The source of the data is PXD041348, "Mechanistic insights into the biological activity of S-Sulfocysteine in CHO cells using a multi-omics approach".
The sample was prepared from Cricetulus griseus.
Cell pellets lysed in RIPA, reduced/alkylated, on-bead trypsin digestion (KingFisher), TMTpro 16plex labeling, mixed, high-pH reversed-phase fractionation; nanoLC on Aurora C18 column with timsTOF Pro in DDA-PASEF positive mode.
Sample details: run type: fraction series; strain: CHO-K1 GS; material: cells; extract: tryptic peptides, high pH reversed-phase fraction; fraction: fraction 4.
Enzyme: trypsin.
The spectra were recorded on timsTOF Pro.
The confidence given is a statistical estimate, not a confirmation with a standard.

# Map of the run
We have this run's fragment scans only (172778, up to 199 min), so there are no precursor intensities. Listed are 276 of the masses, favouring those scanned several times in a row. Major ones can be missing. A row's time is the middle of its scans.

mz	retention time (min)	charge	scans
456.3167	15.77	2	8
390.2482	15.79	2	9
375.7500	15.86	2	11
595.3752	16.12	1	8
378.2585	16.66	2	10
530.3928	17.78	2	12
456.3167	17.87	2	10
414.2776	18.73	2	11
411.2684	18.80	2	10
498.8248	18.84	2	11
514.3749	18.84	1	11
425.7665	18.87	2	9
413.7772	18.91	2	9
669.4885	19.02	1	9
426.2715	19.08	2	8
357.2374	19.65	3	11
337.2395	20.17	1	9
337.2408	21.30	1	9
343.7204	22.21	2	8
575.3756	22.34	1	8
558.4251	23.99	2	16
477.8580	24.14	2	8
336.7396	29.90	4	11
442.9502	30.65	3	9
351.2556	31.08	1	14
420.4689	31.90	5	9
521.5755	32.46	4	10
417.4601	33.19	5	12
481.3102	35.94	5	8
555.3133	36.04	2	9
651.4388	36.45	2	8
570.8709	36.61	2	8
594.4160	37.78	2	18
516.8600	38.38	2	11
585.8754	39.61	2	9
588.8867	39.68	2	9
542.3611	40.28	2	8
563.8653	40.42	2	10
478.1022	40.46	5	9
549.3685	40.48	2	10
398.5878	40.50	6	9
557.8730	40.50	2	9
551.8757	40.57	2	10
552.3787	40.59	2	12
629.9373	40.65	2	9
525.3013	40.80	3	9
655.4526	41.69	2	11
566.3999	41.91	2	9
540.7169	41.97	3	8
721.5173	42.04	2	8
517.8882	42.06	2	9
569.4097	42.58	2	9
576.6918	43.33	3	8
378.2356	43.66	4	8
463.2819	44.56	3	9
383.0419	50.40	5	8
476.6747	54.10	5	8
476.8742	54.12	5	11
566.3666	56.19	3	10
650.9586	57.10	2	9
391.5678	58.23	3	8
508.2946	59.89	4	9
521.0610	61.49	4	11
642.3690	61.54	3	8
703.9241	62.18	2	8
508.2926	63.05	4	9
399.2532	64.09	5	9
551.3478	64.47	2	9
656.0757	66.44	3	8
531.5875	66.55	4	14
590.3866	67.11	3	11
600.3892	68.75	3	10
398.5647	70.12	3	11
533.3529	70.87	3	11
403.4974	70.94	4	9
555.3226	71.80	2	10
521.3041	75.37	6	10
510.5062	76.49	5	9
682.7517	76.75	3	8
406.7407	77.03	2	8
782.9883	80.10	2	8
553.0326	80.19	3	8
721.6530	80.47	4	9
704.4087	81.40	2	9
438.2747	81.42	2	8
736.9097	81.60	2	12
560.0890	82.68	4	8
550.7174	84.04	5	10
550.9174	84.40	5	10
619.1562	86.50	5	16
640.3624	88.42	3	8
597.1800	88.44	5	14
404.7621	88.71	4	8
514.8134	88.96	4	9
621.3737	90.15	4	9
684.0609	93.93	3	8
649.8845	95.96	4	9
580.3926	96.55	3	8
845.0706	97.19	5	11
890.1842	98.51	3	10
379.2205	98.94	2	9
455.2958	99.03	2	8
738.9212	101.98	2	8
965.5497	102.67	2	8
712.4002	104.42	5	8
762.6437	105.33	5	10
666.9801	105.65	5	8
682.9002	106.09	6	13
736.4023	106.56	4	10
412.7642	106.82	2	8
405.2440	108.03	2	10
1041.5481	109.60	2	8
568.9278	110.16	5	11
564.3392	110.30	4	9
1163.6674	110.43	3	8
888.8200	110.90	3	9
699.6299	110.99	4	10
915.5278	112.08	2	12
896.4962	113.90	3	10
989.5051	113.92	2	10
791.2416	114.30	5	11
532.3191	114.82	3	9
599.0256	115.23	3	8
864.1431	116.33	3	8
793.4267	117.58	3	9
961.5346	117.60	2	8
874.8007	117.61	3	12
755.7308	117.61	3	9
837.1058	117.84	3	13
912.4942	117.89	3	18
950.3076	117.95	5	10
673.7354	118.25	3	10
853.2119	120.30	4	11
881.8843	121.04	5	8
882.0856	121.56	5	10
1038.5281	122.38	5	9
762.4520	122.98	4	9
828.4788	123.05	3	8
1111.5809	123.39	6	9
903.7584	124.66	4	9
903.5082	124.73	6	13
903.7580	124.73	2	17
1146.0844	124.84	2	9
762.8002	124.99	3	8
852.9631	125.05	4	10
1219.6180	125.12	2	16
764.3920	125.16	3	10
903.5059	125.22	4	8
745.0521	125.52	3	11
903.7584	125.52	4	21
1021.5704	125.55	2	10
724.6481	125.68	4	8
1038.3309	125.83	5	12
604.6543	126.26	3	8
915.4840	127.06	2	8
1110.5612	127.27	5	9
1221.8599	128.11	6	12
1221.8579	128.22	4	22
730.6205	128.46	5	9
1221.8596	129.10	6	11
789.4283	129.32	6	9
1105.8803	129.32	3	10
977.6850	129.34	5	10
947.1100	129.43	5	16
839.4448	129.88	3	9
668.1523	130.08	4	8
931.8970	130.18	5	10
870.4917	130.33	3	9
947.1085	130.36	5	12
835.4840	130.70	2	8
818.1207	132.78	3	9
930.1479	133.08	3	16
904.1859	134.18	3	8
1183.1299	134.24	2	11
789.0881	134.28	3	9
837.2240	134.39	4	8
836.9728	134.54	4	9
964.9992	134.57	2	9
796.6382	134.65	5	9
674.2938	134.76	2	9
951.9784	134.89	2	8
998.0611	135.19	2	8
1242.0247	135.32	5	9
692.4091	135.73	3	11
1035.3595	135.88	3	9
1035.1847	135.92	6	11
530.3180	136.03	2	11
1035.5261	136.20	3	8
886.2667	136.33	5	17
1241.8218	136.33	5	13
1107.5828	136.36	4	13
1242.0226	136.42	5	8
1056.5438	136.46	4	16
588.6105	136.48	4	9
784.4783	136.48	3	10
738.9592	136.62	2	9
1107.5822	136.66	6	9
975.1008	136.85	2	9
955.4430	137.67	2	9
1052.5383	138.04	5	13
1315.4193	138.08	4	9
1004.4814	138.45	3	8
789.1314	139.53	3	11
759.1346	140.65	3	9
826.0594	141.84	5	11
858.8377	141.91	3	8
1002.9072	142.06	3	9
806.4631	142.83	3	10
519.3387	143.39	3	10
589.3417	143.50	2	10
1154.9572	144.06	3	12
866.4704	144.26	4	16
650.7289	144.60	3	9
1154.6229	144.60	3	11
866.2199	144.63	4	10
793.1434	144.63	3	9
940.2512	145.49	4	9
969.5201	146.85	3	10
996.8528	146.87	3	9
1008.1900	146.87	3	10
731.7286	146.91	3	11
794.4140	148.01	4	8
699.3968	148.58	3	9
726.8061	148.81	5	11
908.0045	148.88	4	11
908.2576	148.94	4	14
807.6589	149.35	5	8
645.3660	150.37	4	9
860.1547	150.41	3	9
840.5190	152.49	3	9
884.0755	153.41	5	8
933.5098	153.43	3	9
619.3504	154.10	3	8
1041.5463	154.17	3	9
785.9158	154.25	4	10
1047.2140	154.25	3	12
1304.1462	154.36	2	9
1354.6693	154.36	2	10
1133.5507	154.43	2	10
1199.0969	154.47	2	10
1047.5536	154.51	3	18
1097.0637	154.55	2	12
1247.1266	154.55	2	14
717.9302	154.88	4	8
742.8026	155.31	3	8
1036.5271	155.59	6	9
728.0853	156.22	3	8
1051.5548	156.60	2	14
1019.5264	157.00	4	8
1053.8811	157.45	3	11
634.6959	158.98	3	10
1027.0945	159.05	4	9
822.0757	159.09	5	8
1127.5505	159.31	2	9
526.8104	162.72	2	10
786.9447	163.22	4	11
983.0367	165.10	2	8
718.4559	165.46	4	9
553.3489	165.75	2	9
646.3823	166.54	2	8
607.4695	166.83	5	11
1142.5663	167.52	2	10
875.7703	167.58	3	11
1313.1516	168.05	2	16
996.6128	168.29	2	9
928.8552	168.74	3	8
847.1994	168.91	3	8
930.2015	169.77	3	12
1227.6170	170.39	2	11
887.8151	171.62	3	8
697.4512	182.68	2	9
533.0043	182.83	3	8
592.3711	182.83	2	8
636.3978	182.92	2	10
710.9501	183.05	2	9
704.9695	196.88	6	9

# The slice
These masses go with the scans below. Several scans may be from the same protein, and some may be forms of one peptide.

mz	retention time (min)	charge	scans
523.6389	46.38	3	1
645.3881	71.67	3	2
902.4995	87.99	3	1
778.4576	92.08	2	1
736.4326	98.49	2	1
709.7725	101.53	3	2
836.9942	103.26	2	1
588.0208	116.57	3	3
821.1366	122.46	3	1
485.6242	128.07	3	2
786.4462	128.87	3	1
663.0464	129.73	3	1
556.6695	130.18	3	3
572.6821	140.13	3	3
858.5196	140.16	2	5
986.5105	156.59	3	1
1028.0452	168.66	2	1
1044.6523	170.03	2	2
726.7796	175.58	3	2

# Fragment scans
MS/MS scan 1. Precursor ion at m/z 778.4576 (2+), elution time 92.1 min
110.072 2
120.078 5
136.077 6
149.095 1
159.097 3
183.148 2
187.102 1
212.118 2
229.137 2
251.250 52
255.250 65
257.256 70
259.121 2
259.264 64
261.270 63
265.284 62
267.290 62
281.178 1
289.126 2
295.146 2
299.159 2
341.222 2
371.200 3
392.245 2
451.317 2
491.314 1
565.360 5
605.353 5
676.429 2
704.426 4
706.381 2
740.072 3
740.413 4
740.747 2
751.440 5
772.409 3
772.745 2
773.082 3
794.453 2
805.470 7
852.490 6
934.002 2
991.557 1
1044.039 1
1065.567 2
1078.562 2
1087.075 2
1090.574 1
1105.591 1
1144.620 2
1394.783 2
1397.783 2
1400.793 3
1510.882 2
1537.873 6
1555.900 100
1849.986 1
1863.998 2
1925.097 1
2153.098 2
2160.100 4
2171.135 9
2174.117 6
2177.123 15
Best candidate: [+304.2071]-SVNVTWNK[+304.2071]
Match probability: 90%
Alternatives: none
Peak labels: 451.317 (y1) | 565.360 (y2) | 751.440 (y3) | 852.490 (y4) | 392.245 (b1) | 491.314 (b2) | 605.353 (b3) | 704.426 (b4) | 805.470 (b5) | 991.557 (b6) | 1105.591 (b7) | 676.429 (a4) | 1555.900 (prec)

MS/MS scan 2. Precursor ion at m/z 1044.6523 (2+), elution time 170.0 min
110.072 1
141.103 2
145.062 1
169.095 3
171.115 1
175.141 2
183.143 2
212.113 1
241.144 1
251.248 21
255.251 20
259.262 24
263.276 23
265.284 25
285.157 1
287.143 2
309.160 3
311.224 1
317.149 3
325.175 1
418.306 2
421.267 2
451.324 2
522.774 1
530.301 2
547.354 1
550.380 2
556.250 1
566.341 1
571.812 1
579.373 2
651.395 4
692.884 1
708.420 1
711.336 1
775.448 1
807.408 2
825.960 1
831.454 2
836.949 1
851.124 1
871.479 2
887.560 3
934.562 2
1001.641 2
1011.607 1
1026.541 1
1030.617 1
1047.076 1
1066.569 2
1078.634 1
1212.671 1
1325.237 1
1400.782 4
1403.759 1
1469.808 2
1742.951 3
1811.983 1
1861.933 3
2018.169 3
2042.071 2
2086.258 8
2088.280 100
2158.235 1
Best candidate: [+304.2071]-IQLLDLPGIIEGAK[+304.2071]
Match probability: 90%
Alternatives: none
Peak labels: 451.324 (y1) | 579.373 (y3) | 708.420 (y4) | 418.306 (b1) | 887.560 (b5)

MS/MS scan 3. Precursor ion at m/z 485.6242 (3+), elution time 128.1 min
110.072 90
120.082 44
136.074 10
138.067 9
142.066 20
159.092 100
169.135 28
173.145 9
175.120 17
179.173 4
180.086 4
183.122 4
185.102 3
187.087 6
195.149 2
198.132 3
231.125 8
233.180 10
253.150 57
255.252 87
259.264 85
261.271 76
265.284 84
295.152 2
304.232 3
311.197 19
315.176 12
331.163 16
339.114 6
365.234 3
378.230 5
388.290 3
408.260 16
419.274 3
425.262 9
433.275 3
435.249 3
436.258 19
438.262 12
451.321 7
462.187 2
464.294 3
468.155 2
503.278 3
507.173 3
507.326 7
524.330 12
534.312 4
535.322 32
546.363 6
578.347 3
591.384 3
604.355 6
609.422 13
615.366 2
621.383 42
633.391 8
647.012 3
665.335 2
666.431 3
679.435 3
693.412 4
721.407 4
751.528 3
Best candidate: [+304.2071]-MVWLPVLHR
Match probability: 99%
Alternatives: none
Peak labels: 175.120 (y1) | 425.262 (y3) | 524.330 (y4) | 621.383 (y5) | 311.197 (y5++) | 436.258 (b1) | 535.322 (b2) | 721.407 (b3) | 295.152 (y2-NH3) | 604.355 (y5-NH3) | 408.260 (a1) | 507.326 (a2) | 693.412 (a3) | 110.072 (immonium H) | 159.092 (immonium W)

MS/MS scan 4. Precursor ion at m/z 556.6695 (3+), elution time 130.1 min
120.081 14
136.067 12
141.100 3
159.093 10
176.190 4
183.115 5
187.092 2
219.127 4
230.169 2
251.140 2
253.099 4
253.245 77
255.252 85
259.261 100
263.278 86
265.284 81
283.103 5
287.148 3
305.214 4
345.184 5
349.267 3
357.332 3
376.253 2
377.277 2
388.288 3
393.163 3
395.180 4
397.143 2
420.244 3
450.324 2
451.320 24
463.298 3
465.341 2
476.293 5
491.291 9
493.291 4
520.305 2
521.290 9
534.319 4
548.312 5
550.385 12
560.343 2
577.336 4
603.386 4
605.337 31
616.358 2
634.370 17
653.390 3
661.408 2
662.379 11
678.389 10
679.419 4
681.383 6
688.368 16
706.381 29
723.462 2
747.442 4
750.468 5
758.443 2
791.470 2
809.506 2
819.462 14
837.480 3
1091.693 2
Best candidate: [+304.2071]-WNTLVAEVK[+304.2071]
Match probability: 99%
Alternatives: none
Peak labels: 451.320 (y1) | 550.385 (y2) | 679.419 (y3) | 750.468 (y4) | 491.291 (b1) | 605.337 (b2) | 706.381 (b3) | 819.462 (b4) | 661.408 (y3-H2O) | 688.368 (b3-H2O) | 463.298 (a1) | 577.336 (a2) | 678.389 (a3) | 791.470 (a4) | 159.093 (immonium W) | 305.214 (intact tag)

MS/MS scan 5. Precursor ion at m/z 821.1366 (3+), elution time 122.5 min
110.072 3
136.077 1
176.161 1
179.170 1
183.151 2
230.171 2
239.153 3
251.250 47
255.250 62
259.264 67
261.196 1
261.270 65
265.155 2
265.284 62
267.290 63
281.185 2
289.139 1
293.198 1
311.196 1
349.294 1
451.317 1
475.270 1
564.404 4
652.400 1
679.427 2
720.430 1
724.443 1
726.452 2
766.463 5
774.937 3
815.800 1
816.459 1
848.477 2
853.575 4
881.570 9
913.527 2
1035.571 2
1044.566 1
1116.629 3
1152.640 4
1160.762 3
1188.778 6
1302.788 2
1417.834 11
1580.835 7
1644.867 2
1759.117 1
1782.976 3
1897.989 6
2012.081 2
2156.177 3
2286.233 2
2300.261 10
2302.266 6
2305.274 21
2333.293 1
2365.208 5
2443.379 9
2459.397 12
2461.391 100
Best candidate: [+304.2071]-SGK[+304.2071]PPINDMFSDLK[+304.2071]
Match probability: 90%
Alternatives: none
Peak labels: 451.317 (y1) | 564.404 (y2) | 679.427 (y3) | 766.463 (y4) | 913.527 (y5) | 1044.566 (y6) | 1580.835 (y11) | 1035.571 (y13++) | 881.570 (b3) | 1188.778 (b6) | 1302.788 (b7) | 1417.834 (b8) | 774.937 (b9++) | 848.477 (b10++) | 1782.976 (b11) | 1897.989 (b12) | 853.575 (a3) | 1160.762 (a6) | 2461.391 (prec)

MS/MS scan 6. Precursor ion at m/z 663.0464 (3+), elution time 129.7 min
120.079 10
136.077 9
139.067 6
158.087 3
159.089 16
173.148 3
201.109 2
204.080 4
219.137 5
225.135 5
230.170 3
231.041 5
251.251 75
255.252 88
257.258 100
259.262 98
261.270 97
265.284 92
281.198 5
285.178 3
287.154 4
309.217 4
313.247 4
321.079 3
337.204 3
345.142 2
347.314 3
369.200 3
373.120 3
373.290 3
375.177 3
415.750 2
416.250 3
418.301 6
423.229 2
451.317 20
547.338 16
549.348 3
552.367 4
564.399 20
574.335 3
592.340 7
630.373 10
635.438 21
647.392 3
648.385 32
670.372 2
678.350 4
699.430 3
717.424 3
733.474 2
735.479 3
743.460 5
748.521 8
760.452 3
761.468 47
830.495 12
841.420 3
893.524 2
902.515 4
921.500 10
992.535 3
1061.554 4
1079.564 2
Best candidate: [+304.2071]-IETLC[+57.0215]ASC[+57.0215]LALK[+304.2071]
Match probability: 99%
Alternatives: none
Peak labels: 451.317 (y1) | 564.399 (y2) | 635.438 (y3) | 748.521 (y4) | 670.372 (y9++) | 547.338 (b2) | 648.385 (b3) | 761.468 (b4) | 921.500 (b5) | 992.535 (b6) | 1079.564 (b7) | 630.373 (b3-H2O) | 743.460 (b4-H2O) | 1061.554 (b7-H2O) | 733.474 (a4)

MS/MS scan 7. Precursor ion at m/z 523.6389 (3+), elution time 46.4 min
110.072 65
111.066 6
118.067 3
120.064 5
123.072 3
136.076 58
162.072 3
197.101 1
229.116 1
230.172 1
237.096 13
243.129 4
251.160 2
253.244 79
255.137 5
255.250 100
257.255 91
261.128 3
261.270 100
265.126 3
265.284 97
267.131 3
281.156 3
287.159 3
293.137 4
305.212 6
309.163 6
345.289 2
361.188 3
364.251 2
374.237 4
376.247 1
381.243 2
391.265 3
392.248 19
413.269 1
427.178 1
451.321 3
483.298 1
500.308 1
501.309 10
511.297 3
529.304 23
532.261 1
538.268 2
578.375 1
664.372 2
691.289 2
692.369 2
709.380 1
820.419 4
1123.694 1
Best candidate: [+304.2071]-SHYQAVQK[+304.2071]
Match probability: 95%
Alternatives: none
Peak labels: 451.321 (y1) | 392.248 (b1) | 529.304 (b2) | 692.369 (b3) | 820.419 (b4) | 511.297 (b2-H2O) | 364.251 (a1) | 501.309 (a2) | 664.372 (a3) | 110.072 (immonium H) | 136.076 (immonium Y) | 305.212 (intact tag)

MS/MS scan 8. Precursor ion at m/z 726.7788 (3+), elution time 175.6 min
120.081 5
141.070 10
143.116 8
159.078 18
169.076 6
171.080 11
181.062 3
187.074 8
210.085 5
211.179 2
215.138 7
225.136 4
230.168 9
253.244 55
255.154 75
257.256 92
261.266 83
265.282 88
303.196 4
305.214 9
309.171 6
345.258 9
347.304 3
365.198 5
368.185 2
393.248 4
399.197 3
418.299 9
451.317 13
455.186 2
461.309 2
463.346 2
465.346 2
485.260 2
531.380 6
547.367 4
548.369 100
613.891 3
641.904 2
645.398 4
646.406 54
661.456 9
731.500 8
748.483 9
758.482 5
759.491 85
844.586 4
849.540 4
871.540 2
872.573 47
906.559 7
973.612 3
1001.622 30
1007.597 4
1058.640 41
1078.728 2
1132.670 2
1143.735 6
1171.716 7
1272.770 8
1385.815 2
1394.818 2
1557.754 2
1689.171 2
Best candidate: [+304.2071]-LLDLLEGLTGTSLPK[+304.2071]
Match probability: 99%
Alternatives: none
Peak labels: 451.317 (y1) | 548.369 (y2) | 661.456 (y3) | 748.483 (y4) | 849.540 (y5) | 906.559 (y6) | 1007.597 (y7) | 418.299 (b1) | 531.380 (b2) | 646.406 (b3) | 759.491 (b4) | 872.573 (b5) | 1001.622 (b6) | 1058.640 (b7) | 1171.716 (b8) | 1272.770 (b9) | 731.500 (a4) | 215.138 (int LT) | 305.214 (intact tag)

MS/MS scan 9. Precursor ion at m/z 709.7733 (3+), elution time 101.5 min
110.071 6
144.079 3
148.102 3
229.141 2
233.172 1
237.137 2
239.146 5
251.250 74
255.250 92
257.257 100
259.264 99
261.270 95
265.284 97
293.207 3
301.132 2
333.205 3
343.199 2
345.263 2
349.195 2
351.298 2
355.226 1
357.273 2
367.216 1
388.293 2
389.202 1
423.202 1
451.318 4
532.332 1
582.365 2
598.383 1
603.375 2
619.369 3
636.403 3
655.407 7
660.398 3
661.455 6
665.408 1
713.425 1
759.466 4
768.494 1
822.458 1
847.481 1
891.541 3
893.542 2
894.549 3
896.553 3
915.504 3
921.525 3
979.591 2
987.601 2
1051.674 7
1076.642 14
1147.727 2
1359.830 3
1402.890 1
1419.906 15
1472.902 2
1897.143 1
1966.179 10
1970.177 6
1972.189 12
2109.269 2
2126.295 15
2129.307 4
Best candidate: [+304.2071]-LNSK[+304.2071]PPNIGFK[+304.2071]
Match probability: 90%
Alternatives: none
Peak labels: 451.318 (y1) | 598.383 (y2) | 655.407 (y3) | 768.494 (y4) | 979.591 (y6) | 1076.642 (y7) | 532.332 (b2) | 619.369 (b3) | 1051.674 (b4) | 1359.830 (b7) | 1472.902 (b8)

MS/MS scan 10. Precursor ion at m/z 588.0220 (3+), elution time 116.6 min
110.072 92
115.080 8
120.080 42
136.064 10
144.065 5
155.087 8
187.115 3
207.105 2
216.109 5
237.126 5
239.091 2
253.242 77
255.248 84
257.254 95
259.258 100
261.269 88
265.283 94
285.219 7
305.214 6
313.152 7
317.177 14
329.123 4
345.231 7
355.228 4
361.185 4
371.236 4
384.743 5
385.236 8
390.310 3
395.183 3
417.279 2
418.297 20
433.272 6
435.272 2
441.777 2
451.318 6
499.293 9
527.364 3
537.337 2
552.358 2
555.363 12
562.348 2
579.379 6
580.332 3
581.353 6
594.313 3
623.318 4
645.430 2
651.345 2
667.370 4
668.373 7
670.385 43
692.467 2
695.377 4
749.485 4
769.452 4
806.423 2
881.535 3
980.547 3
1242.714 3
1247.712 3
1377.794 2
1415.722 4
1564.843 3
Best candidate: [+304.2071]-LHDVLMGLQK[+304.2071]
Match probability: 99%
Alternatives: none
Peak labels: 451.318 (y1) | 579.379 (y2) | 692.467 (y3) | 749.485 (y4) | 418.297 (b1) | 555.363 (b2) | 670.385 (b3) | 769.452 (b4) | 385.236 (b4++) | 441.777 (b5++) | 562.348 (y2-NH3) | 537.337 (b2-H2O) | 390.310 (a1) | 527.364 (a2) | 881.535 (prec++) | 110.072 (immonium H) | 305.214 (intact tag)

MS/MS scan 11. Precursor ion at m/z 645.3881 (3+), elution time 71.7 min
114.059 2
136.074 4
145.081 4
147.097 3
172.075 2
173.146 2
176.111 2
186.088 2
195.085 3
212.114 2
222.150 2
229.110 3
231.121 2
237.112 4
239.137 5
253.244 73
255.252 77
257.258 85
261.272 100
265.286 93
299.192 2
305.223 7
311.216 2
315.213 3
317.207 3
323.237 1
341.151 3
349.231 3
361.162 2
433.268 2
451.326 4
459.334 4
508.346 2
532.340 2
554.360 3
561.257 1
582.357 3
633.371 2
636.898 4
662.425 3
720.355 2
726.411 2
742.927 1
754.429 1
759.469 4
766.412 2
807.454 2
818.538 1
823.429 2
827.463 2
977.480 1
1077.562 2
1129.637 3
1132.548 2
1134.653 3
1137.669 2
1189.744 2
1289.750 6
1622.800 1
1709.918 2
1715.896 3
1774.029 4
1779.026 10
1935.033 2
Best candidate: [+304.2071]-K[+304.2071]LQETSGMK[+304.2071]
Match probability: 90%
Alternatives: none
Peak labels: 451.326 (y1) | 582.357 (y2) | 726.411 (y4) | 827.463 (y5) | 554.360 (b4++)

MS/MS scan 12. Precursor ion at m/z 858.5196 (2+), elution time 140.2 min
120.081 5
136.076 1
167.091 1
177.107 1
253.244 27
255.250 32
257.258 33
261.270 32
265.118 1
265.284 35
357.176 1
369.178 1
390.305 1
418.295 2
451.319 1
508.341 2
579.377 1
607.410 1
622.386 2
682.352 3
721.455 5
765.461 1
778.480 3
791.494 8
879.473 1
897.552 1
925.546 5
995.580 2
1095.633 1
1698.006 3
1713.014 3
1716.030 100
Best candidate: [+304.2071]-IGFVGFPSVGK[+304.2071]
Match probability: 90%
Alternatives: none
Peak labels: 451.319 (y1) | 508.341 (y2) | 607.410 (y3) | 791.494 (y5) | 995.580 (y7) | 418.295 (b1) | 622.386 (b3) | 721.455 (b4) | 778.480 (b5) | 925.546 (b6) | 390.305 (a1) | 897.552 (a6) | 1716.030 (prec) | 120.081 (immonium F)

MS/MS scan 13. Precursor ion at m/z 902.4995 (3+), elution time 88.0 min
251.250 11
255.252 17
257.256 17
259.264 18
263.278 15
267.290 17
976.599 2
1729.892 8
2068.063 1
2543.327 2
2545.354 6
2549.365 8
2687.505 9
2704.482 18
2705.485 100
Best candidate: [+304.2071]-SC[+57.0215]FQQNNNK[+304.2071]PEISVK[+304.2071]
Match probability: 60%
Alternatives: something else (40%)
Peak labels: 976.599 (y6) | 1729.892 (b9) | 2705.485 (prec)

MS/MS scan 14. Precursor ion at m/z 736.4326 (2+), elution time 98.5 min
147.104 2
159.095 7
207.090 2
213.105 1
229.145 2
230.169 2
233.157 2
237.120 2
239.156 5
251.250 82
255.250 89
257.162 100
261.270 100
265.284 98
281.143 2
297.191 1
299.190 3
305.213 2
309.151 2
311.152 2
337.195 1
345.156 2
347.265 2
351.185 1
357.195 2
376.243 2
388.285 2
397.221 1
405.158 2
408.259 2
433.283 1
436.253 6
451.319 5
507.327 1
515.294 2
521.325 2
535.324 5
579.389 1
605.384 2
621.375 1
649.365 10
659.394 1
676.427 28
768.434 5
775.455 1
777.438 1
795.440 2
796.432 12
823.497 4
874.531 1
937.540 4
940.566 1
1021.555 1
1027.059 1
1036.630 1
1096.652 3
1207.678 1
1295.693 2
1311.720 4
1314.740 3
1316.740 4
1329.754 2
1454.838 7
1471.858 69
Best candidate: [+304.2071]-MVNFPQK[+304.2071]
Match probability: 90%
Alternatives: none
Peak labels: 451.319 (y1) | 676.427 (y3) | 823.497 (y4) | 937.540 (y5) | 436.253 (b1) | 535.324 (b2) | 649.365 (b3) | 796.432 (b4) | 1021.555 (b6) | 659.394 (y3-NH3) | 408.259 (a1) | 507.327 (a2) | 621.375 (a3) | 768.434 (a4) | 1471.858 (prec) | 305.213 (intact tag)

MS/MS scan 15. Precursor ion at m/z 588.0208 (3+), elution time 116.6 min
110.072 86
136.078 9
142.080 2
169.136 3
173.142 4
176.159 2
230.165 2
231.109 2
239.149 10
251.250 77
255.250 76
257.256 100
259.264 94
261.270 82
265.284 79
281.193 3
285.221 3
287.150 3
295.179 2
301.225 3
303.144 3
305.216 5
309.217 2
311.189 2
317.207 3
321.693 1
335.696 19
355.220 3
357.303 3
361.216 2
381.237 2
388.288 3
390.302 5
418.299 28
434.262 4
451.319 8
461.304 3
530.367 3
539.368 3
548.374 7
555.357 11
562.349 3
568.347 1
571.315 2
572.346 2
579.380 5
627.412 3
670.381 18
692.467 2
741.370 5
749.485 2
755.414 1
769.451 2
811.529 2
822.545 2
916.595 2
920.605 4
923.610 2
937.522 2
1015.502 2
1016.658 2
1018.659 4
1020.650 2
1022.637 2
The same precursor as scan 10 and at about the same time. The peaks in common include scan 10's b1, b2, b3, b4, y1, y2, y3 and y4.
Best candidate: [+304.2071]-LHDVLMGLQK[+304.2071]
Match probability: 99%
Alternatives: none
Peak labels: 451.319 (y1) | 579.380 (y2) | 692.467 (y3) | 749.485 (y4) | 418.299 (b1) | 555.357 (b2) | 670.381 (b3) | 335.696 (b3++) | 769.451 (b4) | 562.349 (y2-NH3) | 390.302 (a1) | 110.072 (immonium H) | 305.216 (intact tag)

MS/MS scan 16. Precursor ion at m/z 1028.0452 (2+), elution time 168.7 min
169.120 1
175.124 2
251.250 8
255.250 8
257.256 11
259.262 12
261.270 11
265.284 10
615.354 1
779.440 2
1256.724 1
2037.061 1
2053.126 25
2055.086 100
Best candidate: [+304.2071]-MTELFQSLADLNNVR
Match probability: 60%
Alternatives: something else (40%)
Peak labels: 615.354 (y5) | 779.440 (b4) | 2055.086 (prec)

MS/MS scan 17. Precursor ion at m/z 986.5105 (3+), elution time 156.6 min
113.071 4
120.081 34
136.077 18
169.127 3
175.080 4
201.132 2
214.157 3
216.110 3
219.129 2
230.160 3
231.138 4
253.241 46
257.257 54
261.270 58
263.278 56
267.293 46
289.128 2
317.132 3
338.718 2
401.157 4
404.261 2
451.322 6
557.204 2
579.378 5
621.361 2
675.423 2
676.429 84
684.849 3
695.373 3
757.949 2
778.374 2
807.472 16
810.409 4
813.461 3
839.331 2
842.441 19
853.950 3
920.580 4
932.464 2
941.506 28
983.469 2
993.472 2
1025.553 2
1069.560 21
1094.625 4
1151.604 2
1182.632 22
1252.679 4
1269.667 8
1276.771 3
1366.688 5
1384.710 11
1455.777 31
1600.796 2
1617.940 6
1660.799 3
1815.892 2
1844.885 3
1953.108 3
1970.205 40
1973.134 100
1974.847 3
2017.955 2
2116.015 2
Best candidate: [+304.2071]-EFNFVQLSDAYSTGSSLMPQK[+304.2071]
Match probability: 99%
Alternatives: none
Peak labels: 451.322 (y1) | 579.378 (y2) | 676.429 (y3) | 338.718 (y3++) | 807.472 (y4) | 1094.625 (y7) | 1252.679 (y9) | 695.373 (b3) | 842.441 (b4) | 941.506 (b5) | 1069.560 (b6) | 1182.632 (b7) | 1269.667 (b8) | 1384.710 (b9) | 1366.688 (b9-H2O) | 1600.796 (b11-H2O) | 120.081 (immonium F) | 136.077 (immonium Y)

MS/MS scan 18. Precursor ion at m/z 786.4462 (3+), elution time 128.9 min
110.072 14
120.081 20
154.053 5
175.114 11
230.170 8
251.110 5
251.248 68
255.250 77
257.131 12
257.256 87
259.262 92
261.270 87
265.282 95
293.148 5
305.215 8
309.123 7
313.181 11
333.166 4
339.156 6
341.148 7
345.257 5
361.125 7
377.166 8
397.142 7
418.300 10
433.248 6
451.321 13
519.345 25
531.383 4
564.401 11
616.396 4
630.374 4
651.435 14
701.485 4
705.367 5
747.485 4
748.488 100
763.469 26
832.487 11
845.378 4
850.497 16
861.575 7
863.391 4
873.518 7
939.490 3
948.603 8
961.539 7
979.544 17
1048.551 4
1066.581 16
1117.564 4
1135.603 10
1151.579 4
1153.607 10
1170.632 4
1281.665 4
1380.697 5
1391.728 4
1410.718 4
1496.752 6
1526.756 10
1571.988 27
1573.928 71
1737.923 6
Best candidate: [+304.2071]-ITPFSESSQQSLPSLK[+304.2071]
Match probability: 99%
Alternatives: none
Peak labels: 451.321 (y1) | 564.401 (y2) | 651.435 (y3) | 748.488 (y4) | 861.575 (y5) | 948.603 (y6) | 418.300 (b1) | 519.345 (b2) | 616.396 (b3) | 763.469 (b4) | 850.497 (b5) | 979.544 (b6) | 1066.581 (b7) | 1153.607 (b8) | 1281.665 (b9) | 1496.752 (b11) | 832.487 (b5-H2O) | 961.539 (b6-H2O) | 1048.551 (b7-H2O) | 1135.603 (b8-H2O) | 1391.728 (b10-H2O) | 120.081 (immonium F) | 305.215 (intact tag)

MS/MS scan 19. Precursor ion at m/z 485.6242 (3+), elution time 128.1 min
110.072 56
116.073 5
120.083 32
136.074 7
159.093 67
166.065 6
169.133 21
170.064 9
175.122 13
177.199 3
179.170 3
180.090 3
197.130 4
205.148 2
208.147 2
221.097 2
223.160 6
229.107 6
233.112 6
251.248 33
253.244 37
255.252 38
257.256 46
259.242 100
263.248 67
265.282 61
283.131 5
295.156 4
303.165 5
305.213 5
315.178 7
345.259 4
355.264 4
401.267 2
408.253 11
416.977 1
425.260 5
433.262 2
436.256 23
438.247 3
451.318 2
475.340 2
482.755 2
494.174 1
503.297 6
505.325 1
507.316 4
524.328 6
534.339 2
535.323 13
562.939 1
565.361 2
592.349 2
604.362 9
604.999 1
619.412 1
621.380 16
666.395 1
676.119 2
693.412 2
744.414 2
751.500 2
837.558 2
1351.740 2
The same precursor as scan 3 and at about the same time. Recurring here: that scan's b1, b2, y1, y3, y4 and y5.
Best candidate: [+304.2071]-MVWLPVLHR
Match probability: 75%
Alternatives: something else (25%)
Peak labels: 175.122 (y1) | 425.260 (y3) | 524.328 (y4) | 621.380 (y5) | 436.256 (b1) | 535.323 (b2) | 604.362 (y5-NH3) | 408.253 (a1) | 693.412 (a3) | 110.072 (immonium H) | 159.093 (immonium W) | 305.213 (intact tag)

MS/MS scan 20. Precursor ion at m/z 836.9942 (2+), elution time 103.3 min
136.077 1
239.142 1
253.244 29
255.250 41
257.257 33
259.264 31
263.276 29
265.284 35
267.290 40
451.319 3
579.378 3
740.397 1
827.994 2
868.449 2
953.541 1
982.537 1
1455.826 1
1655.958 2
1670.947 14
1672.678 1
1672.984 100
Best candidate: [+304.2071]-FSEEIALQK[+304.2071]
Match probability: 90%
Alternatives: none
Peak labels: 451.319 (y1) | 579.378 (y2) | 827.994 (prec-H2O++) | 1672.984 (prec)

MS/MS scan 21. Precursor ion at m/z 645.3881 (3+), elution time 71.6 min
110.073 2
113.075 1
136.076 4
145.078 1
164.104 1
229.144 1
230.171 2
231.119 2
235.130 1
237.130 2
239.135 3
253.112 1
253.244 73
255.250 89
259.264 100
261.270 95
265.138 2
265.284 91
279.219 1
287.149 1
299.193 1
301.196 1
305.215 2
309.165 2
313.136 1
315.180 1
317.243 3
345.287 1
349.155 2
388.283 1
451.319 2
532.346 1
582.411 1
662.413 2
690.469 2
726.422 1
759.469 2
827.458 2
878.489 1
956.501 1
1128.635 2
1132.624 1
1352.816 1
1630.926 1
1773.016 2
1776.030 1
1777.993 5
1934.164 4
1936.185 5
Same precursor as scan 11 and at about the same time. Shared peaks include scan 11's y1, y4 and y5.
Best candidate: [+304.2071]-K[+304.2071]LQETSGMK[+304.2071]
Match probability: 90%
Alternatives: none
Peak labels: 451.319 (y1) | 726.422 (y4) | 827.458 (y5) | 956.501 (y6) | 1352.816 (b7) | 1934.164 (prec) | 305.215 (intact tag)

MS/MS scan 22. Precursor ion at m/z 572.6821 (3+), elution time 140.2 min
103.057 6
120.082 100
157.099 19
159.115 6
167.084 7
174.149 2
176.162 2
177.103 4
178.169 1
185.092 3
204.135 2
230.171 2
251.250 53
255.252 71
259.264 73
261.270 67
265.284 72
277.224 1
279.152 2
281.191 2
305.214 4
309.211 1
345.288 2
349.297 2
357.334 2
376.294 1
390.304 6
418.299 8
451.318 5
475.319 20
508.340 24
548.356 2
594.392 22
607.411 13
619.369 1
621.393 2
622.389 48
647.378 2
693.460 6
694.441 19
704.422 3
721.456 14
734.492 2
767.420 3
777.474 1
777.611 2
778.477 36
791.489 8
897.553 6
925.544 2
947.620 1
Same neutral mass as scan 12, in a different charge state and at about the same time. The peaks in common include that scan's b3, b4, b5, b6, y1, y2, y3 and y5.
Best candidate: [+304.2071]-IGFVGFPSVGK[+304.2071]
Match probability: 99%
Alternatives: none
Peak labels: 451.318 (y1) | 508.340 (y2) | 607.411 (y3) | 694.441 (y4) | 791.489 (y5) | 418.299 (b1) | 475.319 (b2) | 622.389 (b3) | 721.456 (b4) | 778.477 (b5) | 925.544 (b6) | 390.304 (a1) | 594.392 (a3) | 693.460 (a4) | 897.553 (a6) | 185.092 (int PS) | 120.082 (immonium F) | 305.214 (intact tag)

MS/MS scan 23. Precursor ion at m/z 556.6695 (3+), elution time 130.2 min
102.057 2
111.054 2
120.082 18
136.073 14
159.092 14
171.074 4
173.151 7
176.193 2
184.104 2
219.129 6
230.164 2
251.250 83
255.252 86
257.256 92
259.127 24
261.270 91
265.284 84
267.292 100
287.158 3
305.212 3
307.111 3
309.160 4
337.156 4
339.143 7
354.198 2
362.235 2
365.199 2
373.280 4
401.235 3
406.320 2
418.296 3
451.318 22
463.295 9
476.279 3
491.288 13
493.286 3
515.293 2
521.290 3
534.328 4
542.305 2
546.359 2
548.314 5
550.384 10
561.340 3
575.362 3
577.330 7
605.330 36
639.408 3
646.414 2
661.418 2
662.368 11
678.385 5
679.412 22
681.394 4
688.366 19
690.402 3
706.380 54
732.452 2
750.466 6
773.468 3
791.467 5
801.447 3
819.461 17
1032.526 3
The same precursor as scan 4 and at about the same time. Shared peaks include scan 4's b1, b2, b3, b4, y1, y2, y3 and y4.
Best candidate: [+304.2071]-WNTLVAEVK[+304.2071]
Match probability: 99%
Alternatives: none
Peak labels: 451.318 (y1) | 550.384 (y2) | 679.412 (y3) | 750.466 (y4) | 491.288 (b1) | 605.330 (b2) | 706.380 (b3) | 819.461 (b4) | 661.418 (y3-H2O) | 732.452 (y4-H2O) | 688.366 (b3-H2O) | 801.447 (b4-H2O) | 463.295 (a1) | 577.330 (a2) | 678.385 (a3) | 791.467 (a4) | 159.092 (immonium W) | 305.212 (intact tag)

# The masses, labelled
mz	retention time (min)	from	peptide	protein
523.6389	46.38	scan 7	[+304.2071]-SHYQAVQK[+304.2071]	Utrn
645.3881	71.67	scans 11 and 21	[+304.2071]-K[+304.2071]LQETSGMK[+304.2071]	Utrn
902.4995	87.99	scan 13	[+304.2071]-SC[+57.0215]FQQNNNK[+304.2071]PEISVK[+304.2071] (uncertain)	Utrn, if the peptide is right
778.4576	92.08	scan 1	[+304.2071]-SVNVTWNK[+304.2071]	Utrn
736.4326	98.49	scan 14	[+304.2071]-MVNFPQK[+304.2071]	Protein YIPF3 (A0A061IPS1)
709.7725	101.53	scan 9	[+304.2071]-LNSK[+304.2071]PPNIGFK[+304.2071]	Drg1
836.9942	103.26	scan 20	[+304.2071]-FSEEIALQK[+304.2071]	Utrn
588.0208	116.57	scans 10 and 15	[+304.2071]-LHDVLMGLQK[+304.2071]	Utrn
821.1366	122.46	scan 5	[+304.2071]-SGK[+304.2071]PPINDMFSDLK[+304.2071]	Utrn
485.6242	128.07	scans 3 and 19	[+304.2071]-MVWLPVLHR	Utrn
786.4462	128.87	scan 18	[+304.2071]-ITPFSESSQQSLPSLK[+304.2071]	Utrn
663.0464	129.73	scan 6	[+304.2071]-IETLC[+57.0215]ASC[+57.0215]LALK[+304.2071]	Utrn
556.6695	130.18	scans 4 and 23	[+304.2071]-WNTLVAEVK[+304.2071]	Utrn
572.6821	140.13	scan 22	[+304.2071]-IGFVGFPSVGK[+304.2071]	Drg1
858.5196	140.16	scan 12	[+304.2071]-IGFVGFPSVGK[+304.2071]	Drg1
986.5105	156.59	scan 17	[+304.2071]-EFNFVQLSDAYSTGSSLMPQK[+304.2071]	Asl
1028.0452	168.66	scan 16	[+304.2071]-MTELFQSLADLNNVR (uncertain)	Utrn, if the peptide is right
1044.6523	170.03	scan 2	[+304.2071]-IQLLDLPGIIEGAK[+304.2071]	Drg1
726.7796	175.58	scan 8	[+304.2071]-LLDLLEGLTGTSLPK[+304.2071]	Utrn

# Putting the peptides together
- Scans 1, 3, 4, 5, 6, 7, 8, 10, 11, 15, 18, 20, 21 and 23: 11 peptides of Utrophin (Utrn, A0A8C2MXZ2). These scans cover residues 48-61, 66-80, 415-424, 720-728, 823-838, 855-866, 884-891, 1109-1117, 2066-2074, 2167-2174 and 3047-3055 of its 3430 residues. Scans 13, 16 and 19 may belong here too.
- Scans 2, 9, 12 and 22: 3 peptides of Developmentally-regulated GTP-binding protein 1 (Drg1, A0A8C2QJB1). These scans cover residues 67-77, 113-126 and 172-182 of its 367 residues.